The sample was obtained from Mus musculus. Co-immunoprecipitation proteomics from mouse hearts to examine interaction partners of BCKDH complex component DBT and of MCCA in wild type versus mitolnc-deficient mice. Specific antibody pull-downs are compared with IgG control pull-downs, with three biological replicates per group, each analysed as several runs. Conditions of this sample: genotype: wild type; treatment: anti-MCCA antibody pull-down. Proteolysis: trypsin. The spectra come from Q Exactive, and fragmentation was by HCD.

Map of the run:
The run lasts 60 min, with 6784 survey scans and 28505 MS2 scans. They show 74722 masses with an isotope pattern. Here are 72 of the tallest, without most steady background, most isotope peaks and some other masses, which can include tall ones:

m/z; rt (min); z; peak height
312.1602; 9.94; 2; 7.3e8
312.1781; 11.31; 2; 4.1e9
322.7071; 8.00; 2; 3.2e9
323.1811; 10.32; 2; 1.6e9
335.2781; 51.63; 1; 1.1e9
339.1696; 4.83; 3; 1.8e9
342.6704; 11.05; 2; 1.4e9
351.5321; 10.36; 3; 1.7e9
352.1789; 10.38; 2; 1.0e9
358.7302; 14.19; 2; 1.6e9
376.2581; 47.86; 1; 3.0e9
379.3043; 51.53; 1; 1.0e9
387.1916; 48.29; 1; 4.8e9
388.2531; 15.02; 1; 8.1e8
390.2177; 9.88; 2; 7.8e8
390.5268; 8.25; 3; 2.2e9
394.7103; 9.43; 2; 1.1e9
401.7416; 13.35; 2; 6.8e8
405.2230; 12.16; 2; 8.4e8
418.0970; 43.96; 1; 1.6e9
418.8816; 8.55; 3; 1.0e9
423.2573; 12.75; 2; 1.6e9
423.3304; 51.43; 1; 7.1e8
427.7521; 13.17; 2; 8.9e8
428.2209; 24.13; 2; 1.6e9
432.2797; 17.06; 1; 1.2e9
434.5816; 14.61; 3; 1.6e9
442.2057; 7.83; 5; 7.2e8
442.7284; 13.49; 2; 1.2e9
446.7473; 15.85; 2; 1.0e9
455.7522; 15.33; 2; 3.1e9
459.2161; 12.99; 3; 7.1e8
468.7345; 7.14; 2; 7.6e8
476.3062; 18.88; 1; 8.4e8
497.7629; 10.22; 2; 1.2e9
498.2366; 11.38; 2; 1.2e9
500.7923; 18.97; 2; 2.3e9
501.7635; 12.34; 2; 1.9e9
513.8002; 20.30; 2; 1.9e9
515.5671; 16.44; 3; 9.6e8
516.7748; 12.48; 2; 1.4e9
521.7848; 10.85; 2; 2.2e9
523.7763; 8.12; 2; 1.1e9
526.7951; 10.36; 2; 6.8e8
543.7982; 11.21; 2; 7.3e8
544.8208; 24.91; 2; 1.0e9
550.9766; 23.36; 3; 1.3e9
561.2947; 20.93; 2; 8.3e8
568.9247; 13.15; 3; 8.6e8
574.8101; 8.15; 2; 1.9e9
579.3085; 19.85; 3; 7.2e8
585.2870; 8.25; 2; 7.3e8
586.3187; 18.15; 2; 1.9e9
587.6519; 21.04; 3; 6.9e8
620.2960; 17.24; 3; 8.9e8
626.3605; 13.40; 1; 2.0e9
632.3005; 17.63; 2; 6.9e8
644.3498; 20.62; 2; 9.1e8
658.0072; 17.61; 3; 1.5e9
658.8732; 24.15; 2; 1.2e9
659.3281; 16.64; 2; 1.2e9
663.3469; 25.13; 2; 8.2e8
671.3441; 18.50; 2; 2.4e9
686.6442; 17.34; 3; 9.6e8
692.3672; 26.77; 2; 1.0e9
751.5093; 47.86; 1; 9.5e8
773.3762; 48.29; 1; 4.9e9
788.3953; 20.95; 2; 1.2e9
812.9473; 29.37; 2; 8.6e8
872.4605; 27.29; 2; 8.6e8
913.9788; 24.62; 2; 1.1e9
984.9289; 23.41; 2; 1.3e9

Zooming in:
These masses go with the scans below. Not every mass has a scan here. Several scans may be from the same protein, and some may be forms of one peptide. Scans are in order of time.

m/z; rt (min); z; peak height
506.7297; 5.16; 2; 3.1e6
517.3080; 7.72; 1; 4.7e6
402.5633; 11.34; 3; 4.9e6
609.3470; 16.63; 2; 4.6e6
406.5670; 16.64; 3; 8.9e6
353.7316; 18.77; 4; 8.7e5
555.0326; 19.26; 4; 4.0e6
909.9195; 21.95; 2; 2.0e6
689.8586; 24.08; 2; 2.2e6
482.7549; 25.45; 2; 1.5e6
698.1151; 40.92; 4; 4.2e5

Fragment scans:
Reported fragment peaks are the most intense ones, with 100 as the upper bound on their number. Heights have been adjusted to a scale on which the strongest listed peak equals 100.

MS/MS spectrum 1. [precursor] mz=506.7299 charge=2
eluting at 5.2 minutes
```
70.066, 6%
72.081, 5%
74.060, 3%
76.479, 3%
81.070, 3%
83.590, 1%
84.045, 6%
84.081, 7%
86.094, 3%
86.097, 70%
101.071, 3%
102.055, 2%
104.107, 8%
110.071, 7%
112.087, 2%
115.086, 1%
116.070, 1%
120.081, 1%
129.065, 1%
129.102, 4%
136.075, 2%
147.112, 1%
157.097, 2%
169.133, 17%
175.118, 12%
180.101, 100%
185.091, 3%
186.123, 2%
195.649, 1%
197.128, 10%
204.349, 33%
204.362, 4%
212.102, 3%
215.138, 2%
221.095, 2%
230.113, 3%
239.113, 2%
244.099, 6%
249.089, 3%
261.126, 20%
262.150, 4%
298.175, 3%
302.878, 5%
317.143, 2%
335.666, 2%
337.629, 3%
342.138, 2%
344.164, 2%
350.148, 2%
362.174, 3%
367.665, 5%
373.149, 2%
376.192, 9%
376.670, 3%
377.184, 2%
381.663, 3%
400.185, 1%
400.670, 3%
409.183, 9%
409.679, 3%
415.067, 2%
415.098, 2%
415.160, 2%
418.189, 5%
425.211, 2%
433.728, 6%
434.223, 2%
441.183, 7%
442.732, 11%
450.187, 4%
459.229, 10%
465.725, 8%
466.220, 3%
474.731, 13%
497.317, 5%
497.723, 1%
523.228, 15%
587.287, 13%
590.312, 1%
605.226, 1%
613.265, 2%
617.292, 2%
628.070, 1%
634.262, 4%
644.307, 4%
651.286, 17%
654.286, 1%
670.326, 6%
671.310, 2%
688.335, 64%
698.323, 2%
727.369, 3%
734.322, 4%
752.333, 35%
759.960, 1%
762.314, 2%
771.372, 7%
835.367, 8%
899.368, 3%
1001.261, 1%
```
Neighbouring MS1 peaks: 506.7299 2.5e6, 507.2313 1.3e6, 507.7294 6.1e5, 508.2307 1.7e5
Labelled peaks: {"74.060": "imm(T)", "84.045": "imm(Q-NH3)", "86.097": "imm(L/I)", "101.071": "imm(Q)", "112.087": "imm(R-NH3)", "175.118": "y1", "197.128": "b2-CH4SO", "261.126": "b2", "262.150": "y2", "298.175": "b3-CH4SO", "317.143": "y5-H2O^2", "344.164": "b3-H2O", "362.174": "b3", "367.665": "y6-H2O^2", "376.192": "y3", "376.670": "y6^2", "418.189": "y7-CH4SO^2", "441.183": "y7-H2O^2", "450.187": "y7^2", "459.229": "y4-CH4SO", "474.731": "precursor-CH4SO^2", "497.723": "precursor-H2O^2", "523.228": "y4", "587.287": "y5-CH4SO", "634.262": "y5-NH3", "651.286": "y5", "688.335": "y6-CH4SO", "734.322": "y6-H2O", "752.333": "y6", "835.367": "y7-CH4SO", "899.368": "y7"}
Candidate peptides:
1) LM(ox)TQM(ox)NSR (confidence 0.99)

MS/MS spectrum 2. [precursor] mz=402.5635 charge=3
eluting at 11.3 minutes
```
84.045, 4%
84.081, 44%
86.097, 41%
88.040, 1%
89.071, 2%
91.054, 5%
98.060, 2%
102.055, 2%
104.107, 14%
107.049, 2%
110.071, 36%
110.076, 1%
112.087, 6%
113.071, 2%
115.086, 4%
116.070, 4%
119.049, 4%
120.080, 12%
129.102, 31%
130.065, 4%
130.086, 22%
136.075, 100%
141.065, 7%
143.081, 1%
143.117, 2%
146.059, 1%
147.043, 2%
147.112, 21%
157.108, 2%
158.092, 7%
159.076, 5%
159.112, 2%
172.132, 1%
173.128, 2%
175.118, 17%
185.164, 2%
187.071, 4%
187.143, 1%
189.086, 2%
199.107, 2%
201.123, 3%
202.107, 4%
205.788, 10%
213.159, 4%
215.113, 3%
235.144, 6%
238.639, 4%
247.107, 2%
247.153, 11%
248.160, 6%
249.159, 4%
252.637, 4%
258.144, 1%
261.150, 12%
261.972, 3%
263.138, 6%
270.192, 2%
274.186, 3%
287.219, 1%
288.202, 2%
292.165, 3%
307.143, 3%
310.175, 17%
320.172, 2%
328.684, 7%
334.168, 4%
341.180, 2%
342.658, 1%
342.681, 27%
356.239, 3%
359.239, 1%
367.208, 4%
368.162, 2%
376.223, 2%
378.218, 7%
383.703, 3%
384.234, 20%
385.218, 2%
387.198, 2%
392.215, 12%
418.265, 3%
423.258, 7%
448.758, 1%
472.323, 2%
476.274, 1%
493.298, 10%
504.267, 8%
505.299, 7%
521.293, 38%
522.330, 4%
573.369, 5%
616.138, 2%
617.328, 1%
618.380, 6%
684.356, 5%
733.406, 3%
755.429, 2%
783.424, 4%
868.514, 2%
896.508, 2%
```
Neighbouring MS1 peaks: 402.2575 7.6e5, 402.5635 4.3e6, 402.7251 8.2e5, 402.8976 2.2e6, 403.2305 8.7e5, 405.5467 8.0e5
Labelled peaks: {"84.081": "imm(K-NH3)", "86.097": "imm(L/I)", "110.071": "imm(H)", "112.087": "imm(R-NH3)", "129.102": "y1-H2O", "130.086": "y1-NH3", "136.075": "imm(Y)", "147.112": "y1", "185.164": "int VL-CO", "213.159": "int VL", "235.144": "int YV-CO", "252.637": "b4-NH3^2", "261.150": "b4^2", "263.138": "int YV", "270.192": "b2", "292.165": "y2-H2O", "310.175": "y2", "334.168": "b5-NH3^2", "342.681": "b5^2", "356.239": "a3", "367.208": "b3-NH3", "376.223": "int YVL", "383.703": "b6-NH3^2", "384.234": "b3", "392.215": "b6^2", "423.258": "y3", "448.758": "b7^2", "493.298": "a4", "504.267": "b4-NH3", "505.299": "y4-NH3", "521.293": "b4", "522.330": "y4", "684.356": "b5", "755.429": "a6", "783.424": "b6", "868.514": "a7", "896.508": "b7"}
Candidate peptides:
1) RLNHYVLYK (confidence 0.99)

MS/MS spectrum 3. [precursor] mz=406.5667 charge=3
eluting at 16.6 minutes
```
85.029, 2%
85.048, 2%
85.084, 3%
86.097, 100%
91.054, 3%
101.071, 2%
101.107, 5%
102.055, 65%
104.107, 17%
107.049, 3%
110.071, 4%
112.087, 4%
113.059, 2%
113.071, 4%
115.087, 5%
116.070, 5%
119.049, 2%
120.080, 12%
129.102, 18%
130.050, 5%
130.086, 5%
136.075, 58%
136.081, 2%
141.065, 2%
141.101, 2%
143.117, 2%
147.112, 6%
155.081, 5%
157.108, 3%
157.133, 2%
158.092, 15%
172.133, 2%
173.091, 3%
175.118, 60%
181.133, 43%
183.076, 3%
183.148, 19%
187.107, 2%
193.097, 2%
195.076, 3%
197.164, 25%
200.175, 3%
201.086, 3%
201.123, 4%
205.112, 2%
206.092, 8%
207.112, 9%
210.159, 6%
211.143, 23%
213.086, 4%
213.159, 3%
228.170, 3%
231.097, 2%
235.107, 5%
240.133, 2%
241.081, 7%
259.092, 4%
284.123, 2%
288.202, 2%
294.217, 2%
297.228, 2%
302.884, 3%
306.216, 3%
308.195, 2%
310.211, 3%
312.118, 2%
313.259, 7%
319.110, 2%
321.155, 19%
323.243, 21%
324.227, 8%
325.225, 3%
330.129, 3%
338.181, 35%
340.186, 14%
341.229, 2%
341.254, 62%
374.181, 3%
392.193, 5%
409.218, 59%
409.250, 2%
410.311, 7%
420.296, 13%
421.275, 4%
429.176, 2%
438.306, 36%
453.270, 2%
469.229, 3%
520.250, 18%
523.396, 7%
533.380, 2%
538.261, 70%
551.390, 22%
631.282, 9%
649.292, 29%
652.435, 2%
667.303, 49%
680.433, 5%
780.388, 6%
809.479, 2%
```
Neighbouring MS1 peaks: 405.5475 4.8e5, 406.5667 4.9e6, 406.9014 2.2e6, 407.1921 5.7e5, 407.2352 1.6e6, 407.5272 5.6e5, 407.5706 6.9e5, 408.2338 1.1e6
Labelled peaks: {"86.097": "imm(L/I)", "101.107": "a1", "102.055": "imm(E)", "112.087": "imm(R-NH3)", "136.075": "imm(Y)", "157.108": "y1-H2O", "158.092": "y1-NH3", "173.091": "int EA-CO", "175.118": "y1", "183.076": "int EA-H2O", "200.175": "a2", "201.086": "int EA", "205.112": "y3^2", "207.112": "int AY-CO", "210.159": "b2-H2O", "211.143": "b2-NH3", "213.159": "int VL", "228.170": "b2", "231.097": "int EE-CO", "235.107": "int AY", "241.081": "int EE-H2O", "259.092": "int EE", "310.211": "int VLP", "312.118": "int EEA-H2O", "313.259": "a3", "321.155": "y2-NH3", "323.243": "b3-H2O", "324.227": "b3-NH3", "330.129": "int EEA", "338.181": "y2", "340.186": "int PLE", "341.254": "b3", "392.193": "y3-NH3", "409.218": "y3", "410.311": "a4", "420.296": "b4-H2O", "421.275": "b4-NH3", "438.306": "b4", "453.270": "int LPLE", "469.229": "int PLEE", "520.250": "y4-H2O", "523.396": "a5", "533.380": "b5-H2O", "538.261": "y4", "551.390": "b5", "649.292": "y5-H2O", "652.435": "a6", "667.303": "y5", "680.433": "b6", "780.388": "y6", "809.479": "b7"}
Candidate peptides:
1) KVLPLEEAYR (confidence 0.99)

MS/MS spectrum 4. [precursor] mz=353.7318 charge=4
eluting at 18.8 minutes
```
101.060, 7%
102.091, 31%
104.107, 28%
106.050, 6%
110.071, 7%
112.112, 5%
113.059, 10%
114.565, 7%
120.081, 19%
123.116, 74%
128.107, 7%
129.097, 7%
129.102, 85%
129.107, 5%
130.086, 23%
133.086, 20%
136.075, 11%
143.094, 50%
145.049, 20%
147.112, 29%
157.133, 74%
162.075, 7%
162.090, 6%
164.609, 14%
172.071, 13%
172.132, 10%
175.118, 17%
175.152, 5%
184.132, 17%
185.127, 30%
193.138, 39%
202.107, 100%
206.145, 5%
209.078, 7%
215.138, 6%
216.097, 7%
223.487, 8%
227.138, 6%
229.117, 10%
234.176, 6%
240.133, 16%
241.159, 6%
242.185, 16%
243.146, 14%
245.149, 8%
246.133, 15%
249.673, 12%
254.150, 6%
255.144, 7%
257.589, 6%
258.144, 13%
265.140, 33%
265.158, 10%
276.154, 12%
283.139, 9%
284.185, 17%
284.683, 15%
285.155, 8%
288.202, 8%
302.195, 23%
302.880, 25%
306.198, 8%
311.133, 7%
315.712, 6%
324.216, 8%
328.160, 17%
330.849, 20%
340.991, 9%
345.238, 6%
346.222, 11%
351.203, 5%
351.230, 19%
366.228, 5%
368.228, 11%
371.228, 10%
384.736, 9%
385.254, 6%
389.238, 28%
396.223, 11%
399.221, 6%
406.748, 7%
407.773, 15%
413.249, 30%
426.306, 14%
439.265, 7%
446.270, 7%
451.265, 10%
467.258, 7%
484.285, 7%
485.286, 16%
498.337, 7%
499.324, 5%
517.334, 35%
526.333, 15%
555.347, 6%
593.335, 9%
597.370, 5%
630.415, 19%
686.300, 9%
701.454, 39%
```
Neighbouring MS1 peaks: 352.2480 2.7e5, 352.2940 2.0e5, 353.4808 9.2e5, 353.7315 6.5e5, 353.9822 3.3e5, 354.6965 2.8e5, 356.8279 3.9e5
Labelled peaks: {"129.102": "y1-H2O", "130.086": "y1-NH3", "147.112": "y1", "242.185": "b2", "258.144": "y2-H2O", "276.154": "y2", "285.155": "int GNI", "315.712": "y5^2", "351.230": "y6^2", "371.228": "y3-H2O", "385.254": "a4", "389.238": "y3", "396.223": "b4-NH3", "407.773": "y7^2", "413.249": "b4", "426.306": "int LAIK", "498.337": "a5", "499.324": "y4-H2O", "517.334": "y4", "526.333": "b5", "597.370": "b6", "630.415": "y5", "701.454": "y6"}
Candidate peptides:
1) IKGNIALAIKLEK with an M+1 precursor (confidence 0.99)

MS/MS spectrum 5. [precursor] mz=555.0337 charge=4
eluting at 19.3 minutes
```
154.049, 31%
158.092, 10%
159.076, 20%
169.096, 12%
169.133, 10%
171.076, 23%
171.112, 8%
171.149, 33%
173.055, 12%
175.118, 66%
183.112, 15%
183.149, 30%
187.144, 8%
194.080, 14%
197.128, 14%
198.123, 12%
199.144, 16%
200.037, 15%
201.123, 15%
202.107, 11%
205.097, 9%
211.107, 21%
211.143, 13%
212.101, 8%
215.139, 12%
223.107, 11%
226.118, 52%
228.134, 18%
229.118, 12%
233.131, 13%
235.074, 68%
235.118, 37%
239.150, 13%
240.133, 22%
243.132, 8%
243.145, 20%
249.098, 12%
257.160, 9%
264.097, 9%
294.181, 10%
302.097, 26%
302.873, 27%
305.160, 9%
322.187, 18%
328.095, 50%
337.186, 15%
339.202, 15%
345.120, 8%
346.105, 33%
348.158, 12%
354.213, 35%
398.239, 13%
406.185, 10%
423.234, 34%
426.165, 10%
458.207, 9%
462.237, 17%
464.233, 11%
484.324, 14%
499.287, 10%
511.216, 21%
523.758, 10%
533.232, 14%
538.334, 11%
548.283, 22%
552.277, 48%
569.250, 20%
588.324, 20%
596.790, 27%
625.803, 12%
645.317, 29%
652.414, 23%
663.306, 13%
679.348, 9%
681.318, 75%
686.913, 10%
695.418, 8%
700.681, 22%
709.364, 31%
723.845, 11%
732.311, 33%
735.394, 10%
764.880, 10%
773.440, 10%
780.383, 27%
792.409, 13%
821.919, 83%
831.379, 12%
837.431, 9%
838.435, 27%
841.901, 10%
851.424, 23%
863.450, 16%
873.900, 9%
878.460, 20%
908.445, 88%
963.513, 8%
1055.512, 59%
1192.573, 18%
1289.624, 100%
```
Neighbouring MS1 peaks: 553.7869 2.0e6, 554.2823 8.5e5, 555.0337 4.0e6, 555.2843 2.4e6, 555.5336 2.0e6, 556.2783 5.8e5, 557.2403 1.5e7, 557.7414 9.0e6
Labelled peaks: {"158.092": "y1-NH3", "175.118": "y1", "211.107": "b2-NH3", "228.134": "b2", "305.160": "y2-NH3", "322.187": "y2", "339.202": "int LPQ", "348.158": "int SM(ox)L", "354.213": "int PQK", "423.234": "y3", "548.283": "y14^3", "552.277": "y4", "588.324": "int PQKPH", "596.790": "y10^2", "645.317": "y11^2", "663.306": "y5-H2O", "681.318": "y5", "709.364": "y12^2", "735.394": "int PQKPHF", "764.880": "y13-NH3^2", "780.383": "y6", "821.919": "y14^2", "851.424": "y7", "878.460": "y15^2", "908.445": "y8", "1055.512": "y9", "1192.573": "y10", "1289.624": "y11"}
Candidate peptides:
1) VQSM(ox)LPQKPHFGAVEETFR (confidence 0.99)

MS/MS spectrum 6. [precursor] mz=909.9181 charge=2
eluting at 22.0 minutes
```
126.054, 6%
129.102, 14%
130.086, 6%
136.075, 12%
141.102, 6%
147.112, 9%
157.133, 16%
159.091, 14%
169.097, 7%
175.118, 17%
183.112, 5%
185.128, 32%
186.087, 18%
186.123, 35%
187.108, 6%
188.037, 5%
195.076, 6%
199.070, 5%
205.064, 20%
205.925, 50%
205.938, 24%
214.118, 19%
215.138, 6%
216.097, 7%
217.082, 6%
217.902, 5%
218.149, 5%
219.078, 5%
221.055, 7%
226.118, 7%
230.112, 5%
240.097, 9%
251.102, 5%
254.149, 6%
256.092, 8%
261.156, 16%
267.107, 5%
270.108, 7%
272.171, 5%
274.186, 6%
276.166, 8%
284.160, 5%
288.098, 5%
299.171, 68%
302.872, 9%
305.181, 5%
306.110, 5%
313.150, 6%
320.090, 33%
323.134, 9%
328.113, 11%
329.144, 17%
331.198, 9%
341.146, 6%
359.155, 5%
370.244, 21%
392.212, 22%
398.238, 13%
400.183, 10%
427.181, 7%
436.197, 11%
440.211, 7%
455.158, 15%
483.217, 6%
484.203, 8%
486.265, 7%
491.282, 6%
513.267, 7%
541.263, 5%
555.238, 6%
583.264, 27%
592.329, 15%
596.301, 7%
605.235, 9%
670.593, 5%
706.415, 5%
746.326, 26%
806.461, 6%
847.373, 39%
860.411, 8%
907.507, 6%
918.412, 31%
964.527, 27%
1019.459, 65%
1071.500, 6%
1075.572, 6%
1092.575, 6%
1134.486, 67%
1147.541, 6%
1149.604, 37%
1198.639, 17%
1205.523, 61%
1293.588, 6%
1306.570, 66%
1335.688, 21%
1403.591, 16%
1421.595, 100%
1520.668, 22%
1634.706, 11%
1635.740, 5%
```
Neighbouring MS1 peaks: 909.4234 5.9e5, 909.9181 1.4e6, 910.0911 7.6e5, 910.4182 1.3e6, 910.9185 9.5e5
Labelled peaks: {"136.075": "imm(Y)", "157.133": "a2", "175.118": "y1", "185.128": "b2", "186.087": "int AN", "186.123": "int NV-CO", "199.070": "int DT-H2O", "214.118": "int NV", "217.082": "int DT", "299.171": "b3", "329.144": "int NVD", "359.155": "int ADTA", "370.244": "a4", "398.238": "b4", "400.183": "int ANVD", "513.267": "b5", "583.264": "y4", "596.301": "b6-H2O", "746.326": "y5", "847.373": "y6", "918.412": "y7", "1019.459": "y8", "1134.486": "y9", "1205.523": "y10", "1306.570": "y11", "1403.591": "y12-H2O", "1421.595": "y12", "1520.668": "y13", "1634.706": "y14"}
Candidate peptides:
1) IANVDTADTATYYC(pam)AR (confidence 0.70)

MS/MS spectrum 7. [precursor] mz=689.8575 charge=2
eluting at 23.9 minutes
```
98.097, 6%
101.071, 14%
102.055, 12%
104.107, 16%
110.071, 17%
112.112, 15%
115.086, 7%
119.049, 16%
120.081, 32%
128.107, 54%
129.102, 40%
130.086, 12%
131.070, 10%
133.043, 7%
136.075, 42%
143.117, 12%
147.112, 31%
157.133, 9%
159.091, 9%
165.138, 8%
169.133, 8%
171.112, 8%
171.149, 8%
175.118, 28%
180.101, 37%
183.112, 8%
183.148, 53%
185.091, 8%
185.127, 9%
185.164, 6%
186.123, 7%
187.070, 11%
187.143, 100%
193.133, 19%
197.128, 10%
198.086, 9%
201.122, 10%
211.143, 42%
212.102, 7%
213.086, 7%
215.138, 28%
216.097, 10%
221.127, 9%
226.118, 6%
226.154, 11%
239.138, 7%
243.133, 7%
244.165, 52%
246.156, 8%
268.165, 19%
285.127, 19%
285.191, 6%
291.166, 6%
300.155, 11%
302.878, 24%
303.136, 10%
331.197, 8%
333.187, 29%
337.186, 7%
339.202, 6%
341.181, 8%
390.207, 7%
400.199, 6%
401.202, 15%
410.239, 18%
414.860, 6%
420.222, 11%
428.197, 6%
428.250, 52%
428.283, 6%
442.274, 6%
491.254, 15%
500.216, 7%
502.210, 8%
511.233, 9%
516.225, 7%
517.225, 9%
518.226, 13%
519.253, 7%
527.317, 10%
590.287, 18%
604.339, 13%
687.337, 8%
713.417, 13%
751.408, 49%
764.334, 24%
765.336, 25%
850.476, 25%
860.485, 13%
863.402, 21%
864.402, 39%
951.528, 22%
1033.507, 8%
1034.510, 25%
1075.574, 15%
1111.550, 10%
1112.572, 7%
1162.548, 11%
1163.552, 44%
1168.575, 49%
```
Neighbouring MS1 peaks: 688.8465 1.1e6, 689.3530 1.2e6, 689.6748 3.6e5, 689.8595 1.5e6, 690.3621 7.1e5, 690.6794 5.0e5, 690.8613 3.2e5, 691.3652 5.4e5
Labelled peaks: {"112.112": "a1", "120.081": "imm(F)", "133.043": "imm(C(cam))", "175.118": "y1", "183.148": "a2", "193.133": "b2-H2O", "198.086": "int GAS-H2O", "211.143": "b2", "216.097": "int GAS", "268.165": "b3", "333.187": "y3", "390.207": "y4", "400.199": "a4", "428.197": "b4", "491.254": "y5", "511.233": "b5-H2O", "604.339": "y6", "751.408": "y7", "850.476": "y8", "951.528": "y9", "1111.550": "y10", "1168.575": "y11"}
Candidate peptides:
1) (+26)-LAGC(cam)TVFITGASR (confidence 0.85)

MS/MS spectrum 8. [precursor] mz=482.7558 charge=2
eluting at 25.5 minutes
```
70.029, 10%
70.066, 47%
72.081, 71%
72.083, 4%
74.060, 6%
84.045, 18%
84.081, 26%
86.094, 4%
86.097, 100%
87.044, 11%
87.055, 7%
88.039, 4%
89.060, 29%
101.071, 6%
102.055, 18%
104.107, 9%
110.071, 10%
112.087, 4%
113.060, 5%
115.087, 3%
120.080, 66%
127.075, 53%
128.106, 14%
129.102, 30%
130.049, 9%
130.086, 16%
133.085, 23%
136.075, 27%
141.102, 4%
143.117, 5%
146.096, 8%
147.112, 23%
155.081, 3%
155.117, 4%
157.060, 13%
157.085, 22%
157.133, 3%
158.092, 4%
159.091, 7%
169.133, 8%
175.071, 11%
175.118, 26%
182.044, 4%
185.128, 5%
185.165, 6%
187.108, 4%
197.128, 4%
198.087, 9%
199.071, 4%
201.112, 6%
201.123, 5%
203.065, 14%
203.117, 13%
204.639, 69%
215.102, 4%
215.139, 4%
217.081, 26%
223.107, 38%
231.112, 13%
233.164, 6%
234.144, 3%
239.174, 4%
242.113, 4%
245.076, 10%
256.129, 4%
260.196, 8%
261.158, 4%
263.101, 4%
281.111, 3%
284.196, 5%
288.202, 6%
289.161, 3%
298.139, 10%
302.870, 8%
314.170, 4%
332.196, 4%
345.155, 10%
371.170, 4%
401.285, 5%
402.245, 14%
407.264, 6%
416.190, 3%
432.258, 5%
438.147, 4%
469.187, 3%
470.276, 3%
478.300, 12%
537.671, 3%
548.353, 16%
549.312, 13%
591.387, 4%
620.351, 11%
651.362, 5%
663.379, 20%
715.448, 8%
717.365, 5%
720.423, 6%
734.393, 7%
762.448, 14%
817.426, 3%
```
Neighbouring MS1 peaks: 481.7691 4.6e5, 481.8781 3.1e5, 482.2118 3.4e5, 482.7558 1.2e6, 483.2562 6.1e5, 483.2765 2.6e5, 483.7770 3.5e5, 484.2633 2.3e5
Labelled peaks: {"86.097": "imm(L/I)", "87.055": "imm(N)", "112.087": "imm(R-NH3)", "120.080": "imm(F)", "146.096": "a1", "158.092": "y1-NH3", "175.118": "y1", "203.117": "a2", "231.112": "b2", "289.161": "y2", "332.196": "int AFL", "345.155": "b3", "402.245": "y3", "416.190": "b4", "549.312": "y4", "620.351": "y5", "717.365": "y6-NH3", "734.393": "y6"}
Candidate peptides:
1) (+26)-FGNAFLNR (confidence 0.30)

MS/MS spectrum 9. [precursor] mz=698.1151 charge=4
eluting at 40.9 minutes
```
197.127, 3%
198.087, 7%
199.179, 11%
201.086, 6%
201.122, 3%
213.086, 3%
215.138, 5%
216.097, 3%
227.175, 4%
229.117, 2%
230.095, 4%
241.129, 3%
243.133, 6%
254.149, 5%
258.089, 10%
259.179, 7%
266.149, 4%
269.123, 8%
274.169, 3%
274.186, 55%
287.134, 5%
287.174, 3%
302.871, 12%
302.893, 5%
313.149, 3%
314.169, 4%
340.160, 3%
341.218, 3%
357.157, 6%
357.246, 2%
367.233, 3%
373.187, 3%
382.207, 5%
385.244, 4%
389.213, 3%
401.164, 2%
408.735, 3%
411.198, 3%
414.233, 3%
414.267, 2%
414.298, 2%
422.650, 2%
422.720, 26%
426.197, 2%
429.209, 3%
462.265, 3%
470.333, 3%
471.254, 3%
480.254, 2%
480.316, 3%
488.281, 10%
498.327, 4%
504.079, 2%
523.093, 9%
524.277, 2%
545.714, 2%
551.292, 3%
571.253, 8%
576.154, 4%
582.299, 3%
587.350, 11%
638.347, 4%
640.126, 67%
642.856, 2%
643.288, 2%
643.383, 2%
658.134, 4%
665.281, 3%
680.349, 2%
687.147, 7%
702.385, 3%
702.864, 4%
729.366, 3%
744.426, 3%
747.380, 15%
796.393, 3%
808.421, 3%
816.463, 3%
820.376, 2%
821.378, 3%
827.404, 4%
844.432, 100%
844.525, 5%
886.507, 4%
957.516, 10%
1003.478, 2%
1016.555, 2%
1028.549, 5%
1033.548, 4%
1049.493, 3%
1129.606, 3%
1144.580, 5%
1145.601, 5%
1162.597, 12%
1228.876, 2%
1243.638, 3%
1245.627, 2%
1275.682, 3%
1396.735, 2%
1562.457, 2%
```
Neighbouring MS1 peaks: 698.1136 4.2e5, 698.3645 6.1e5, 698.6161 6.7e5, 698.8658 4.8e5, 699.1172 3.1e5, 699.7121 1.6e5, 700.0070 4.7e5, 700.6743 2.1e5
Labelled peaks: {"197.127": "int TI-H2O", "198.087": "int GGT-H2O", "199.179": "a2", "201.086": "int AE", "215.138": "int TI", "216.097": "int GGT", "227.175": "b2", "230.095": "int PC(cam)-CO", "243.133": "int EI", "258.089": "int PC(cam)", "274.186": "y2", "287.134": "int AGGT", "314.169": "int IEA", "357.157": "int PC(cam)V", "357.246": "a4", "367.233": "b4-H2O", "385.244": "b4", "389.213": "y3", "401.164": "int AAEE", "422.720": "y7^2", "470.333": "a5", "471.254": "y4-NH3", "480.316": "b5-H2O", "488.281": "y4", "498.327": "b5", "571.253": "int PC(cam)VVD", "587.350": "y5", "643.383": "b6-H2O", "729.366": "y6-H2O", "744.426": "b7-H2O", "747.380": "y6", "827.404": "y7-NH3", "844.432": "y7", "886.507": "b9-H2O", "957.516": "y8", "1028.549": "y9", "1033.548": "b10", "1129.606": "y10", "1144.580": "b11-H2O", "1162.597": "b11", "1243.638": "y12", "1275.682": "b12"}
Candidate peptides:
1) LLGTIYTAAEEIEAAGGTALPC(cam)VVDVR (confidence 0.99)

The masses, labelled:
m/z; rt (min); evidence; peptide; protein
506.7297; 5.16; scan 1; LM(ox)TQM(ox)NSR; Hsdl2
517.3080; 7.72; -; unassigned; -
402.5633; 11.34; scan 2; RLNHYVLYK; Psmd3
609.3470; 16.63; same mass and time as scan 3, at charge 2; KVLPLEEAYR; Ehd4
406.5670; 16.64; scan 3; KVLPLEEAYR; Ehd4
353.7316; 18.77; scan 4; IKGNIALAIKLEK with an M+1 precursor; Hsdl2
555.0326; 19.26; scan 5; VQSM(ox)LPQKPHFGAVEETFR; Hsdl2
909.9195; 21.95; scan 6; IANVDTADTATYYC(pam)AR (uncertain); Ighv8-8, if the peptide is right
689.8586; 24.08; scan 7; (+26)-LAGC(cam)TVFITGASR; Hsdl2
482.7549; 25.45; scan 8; (+26)-FGNAFLNR (only a guess); Ehd4 (or a close relative), if the peptide is right
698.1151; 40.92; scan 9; LLGTIYTAAEEIEAAGGTALPC(cam)VVDVR; Hsdl2

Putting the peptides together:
- Scans 1, 4, 5, 7 and 9: 5 peptides of Hydroxysteroid dehydrogenase-like protein 2 (Hsdl2, Q2TPA8). These scans cover residues 8-20, 50-76, 369-387 and 469-489 of its 490 residues.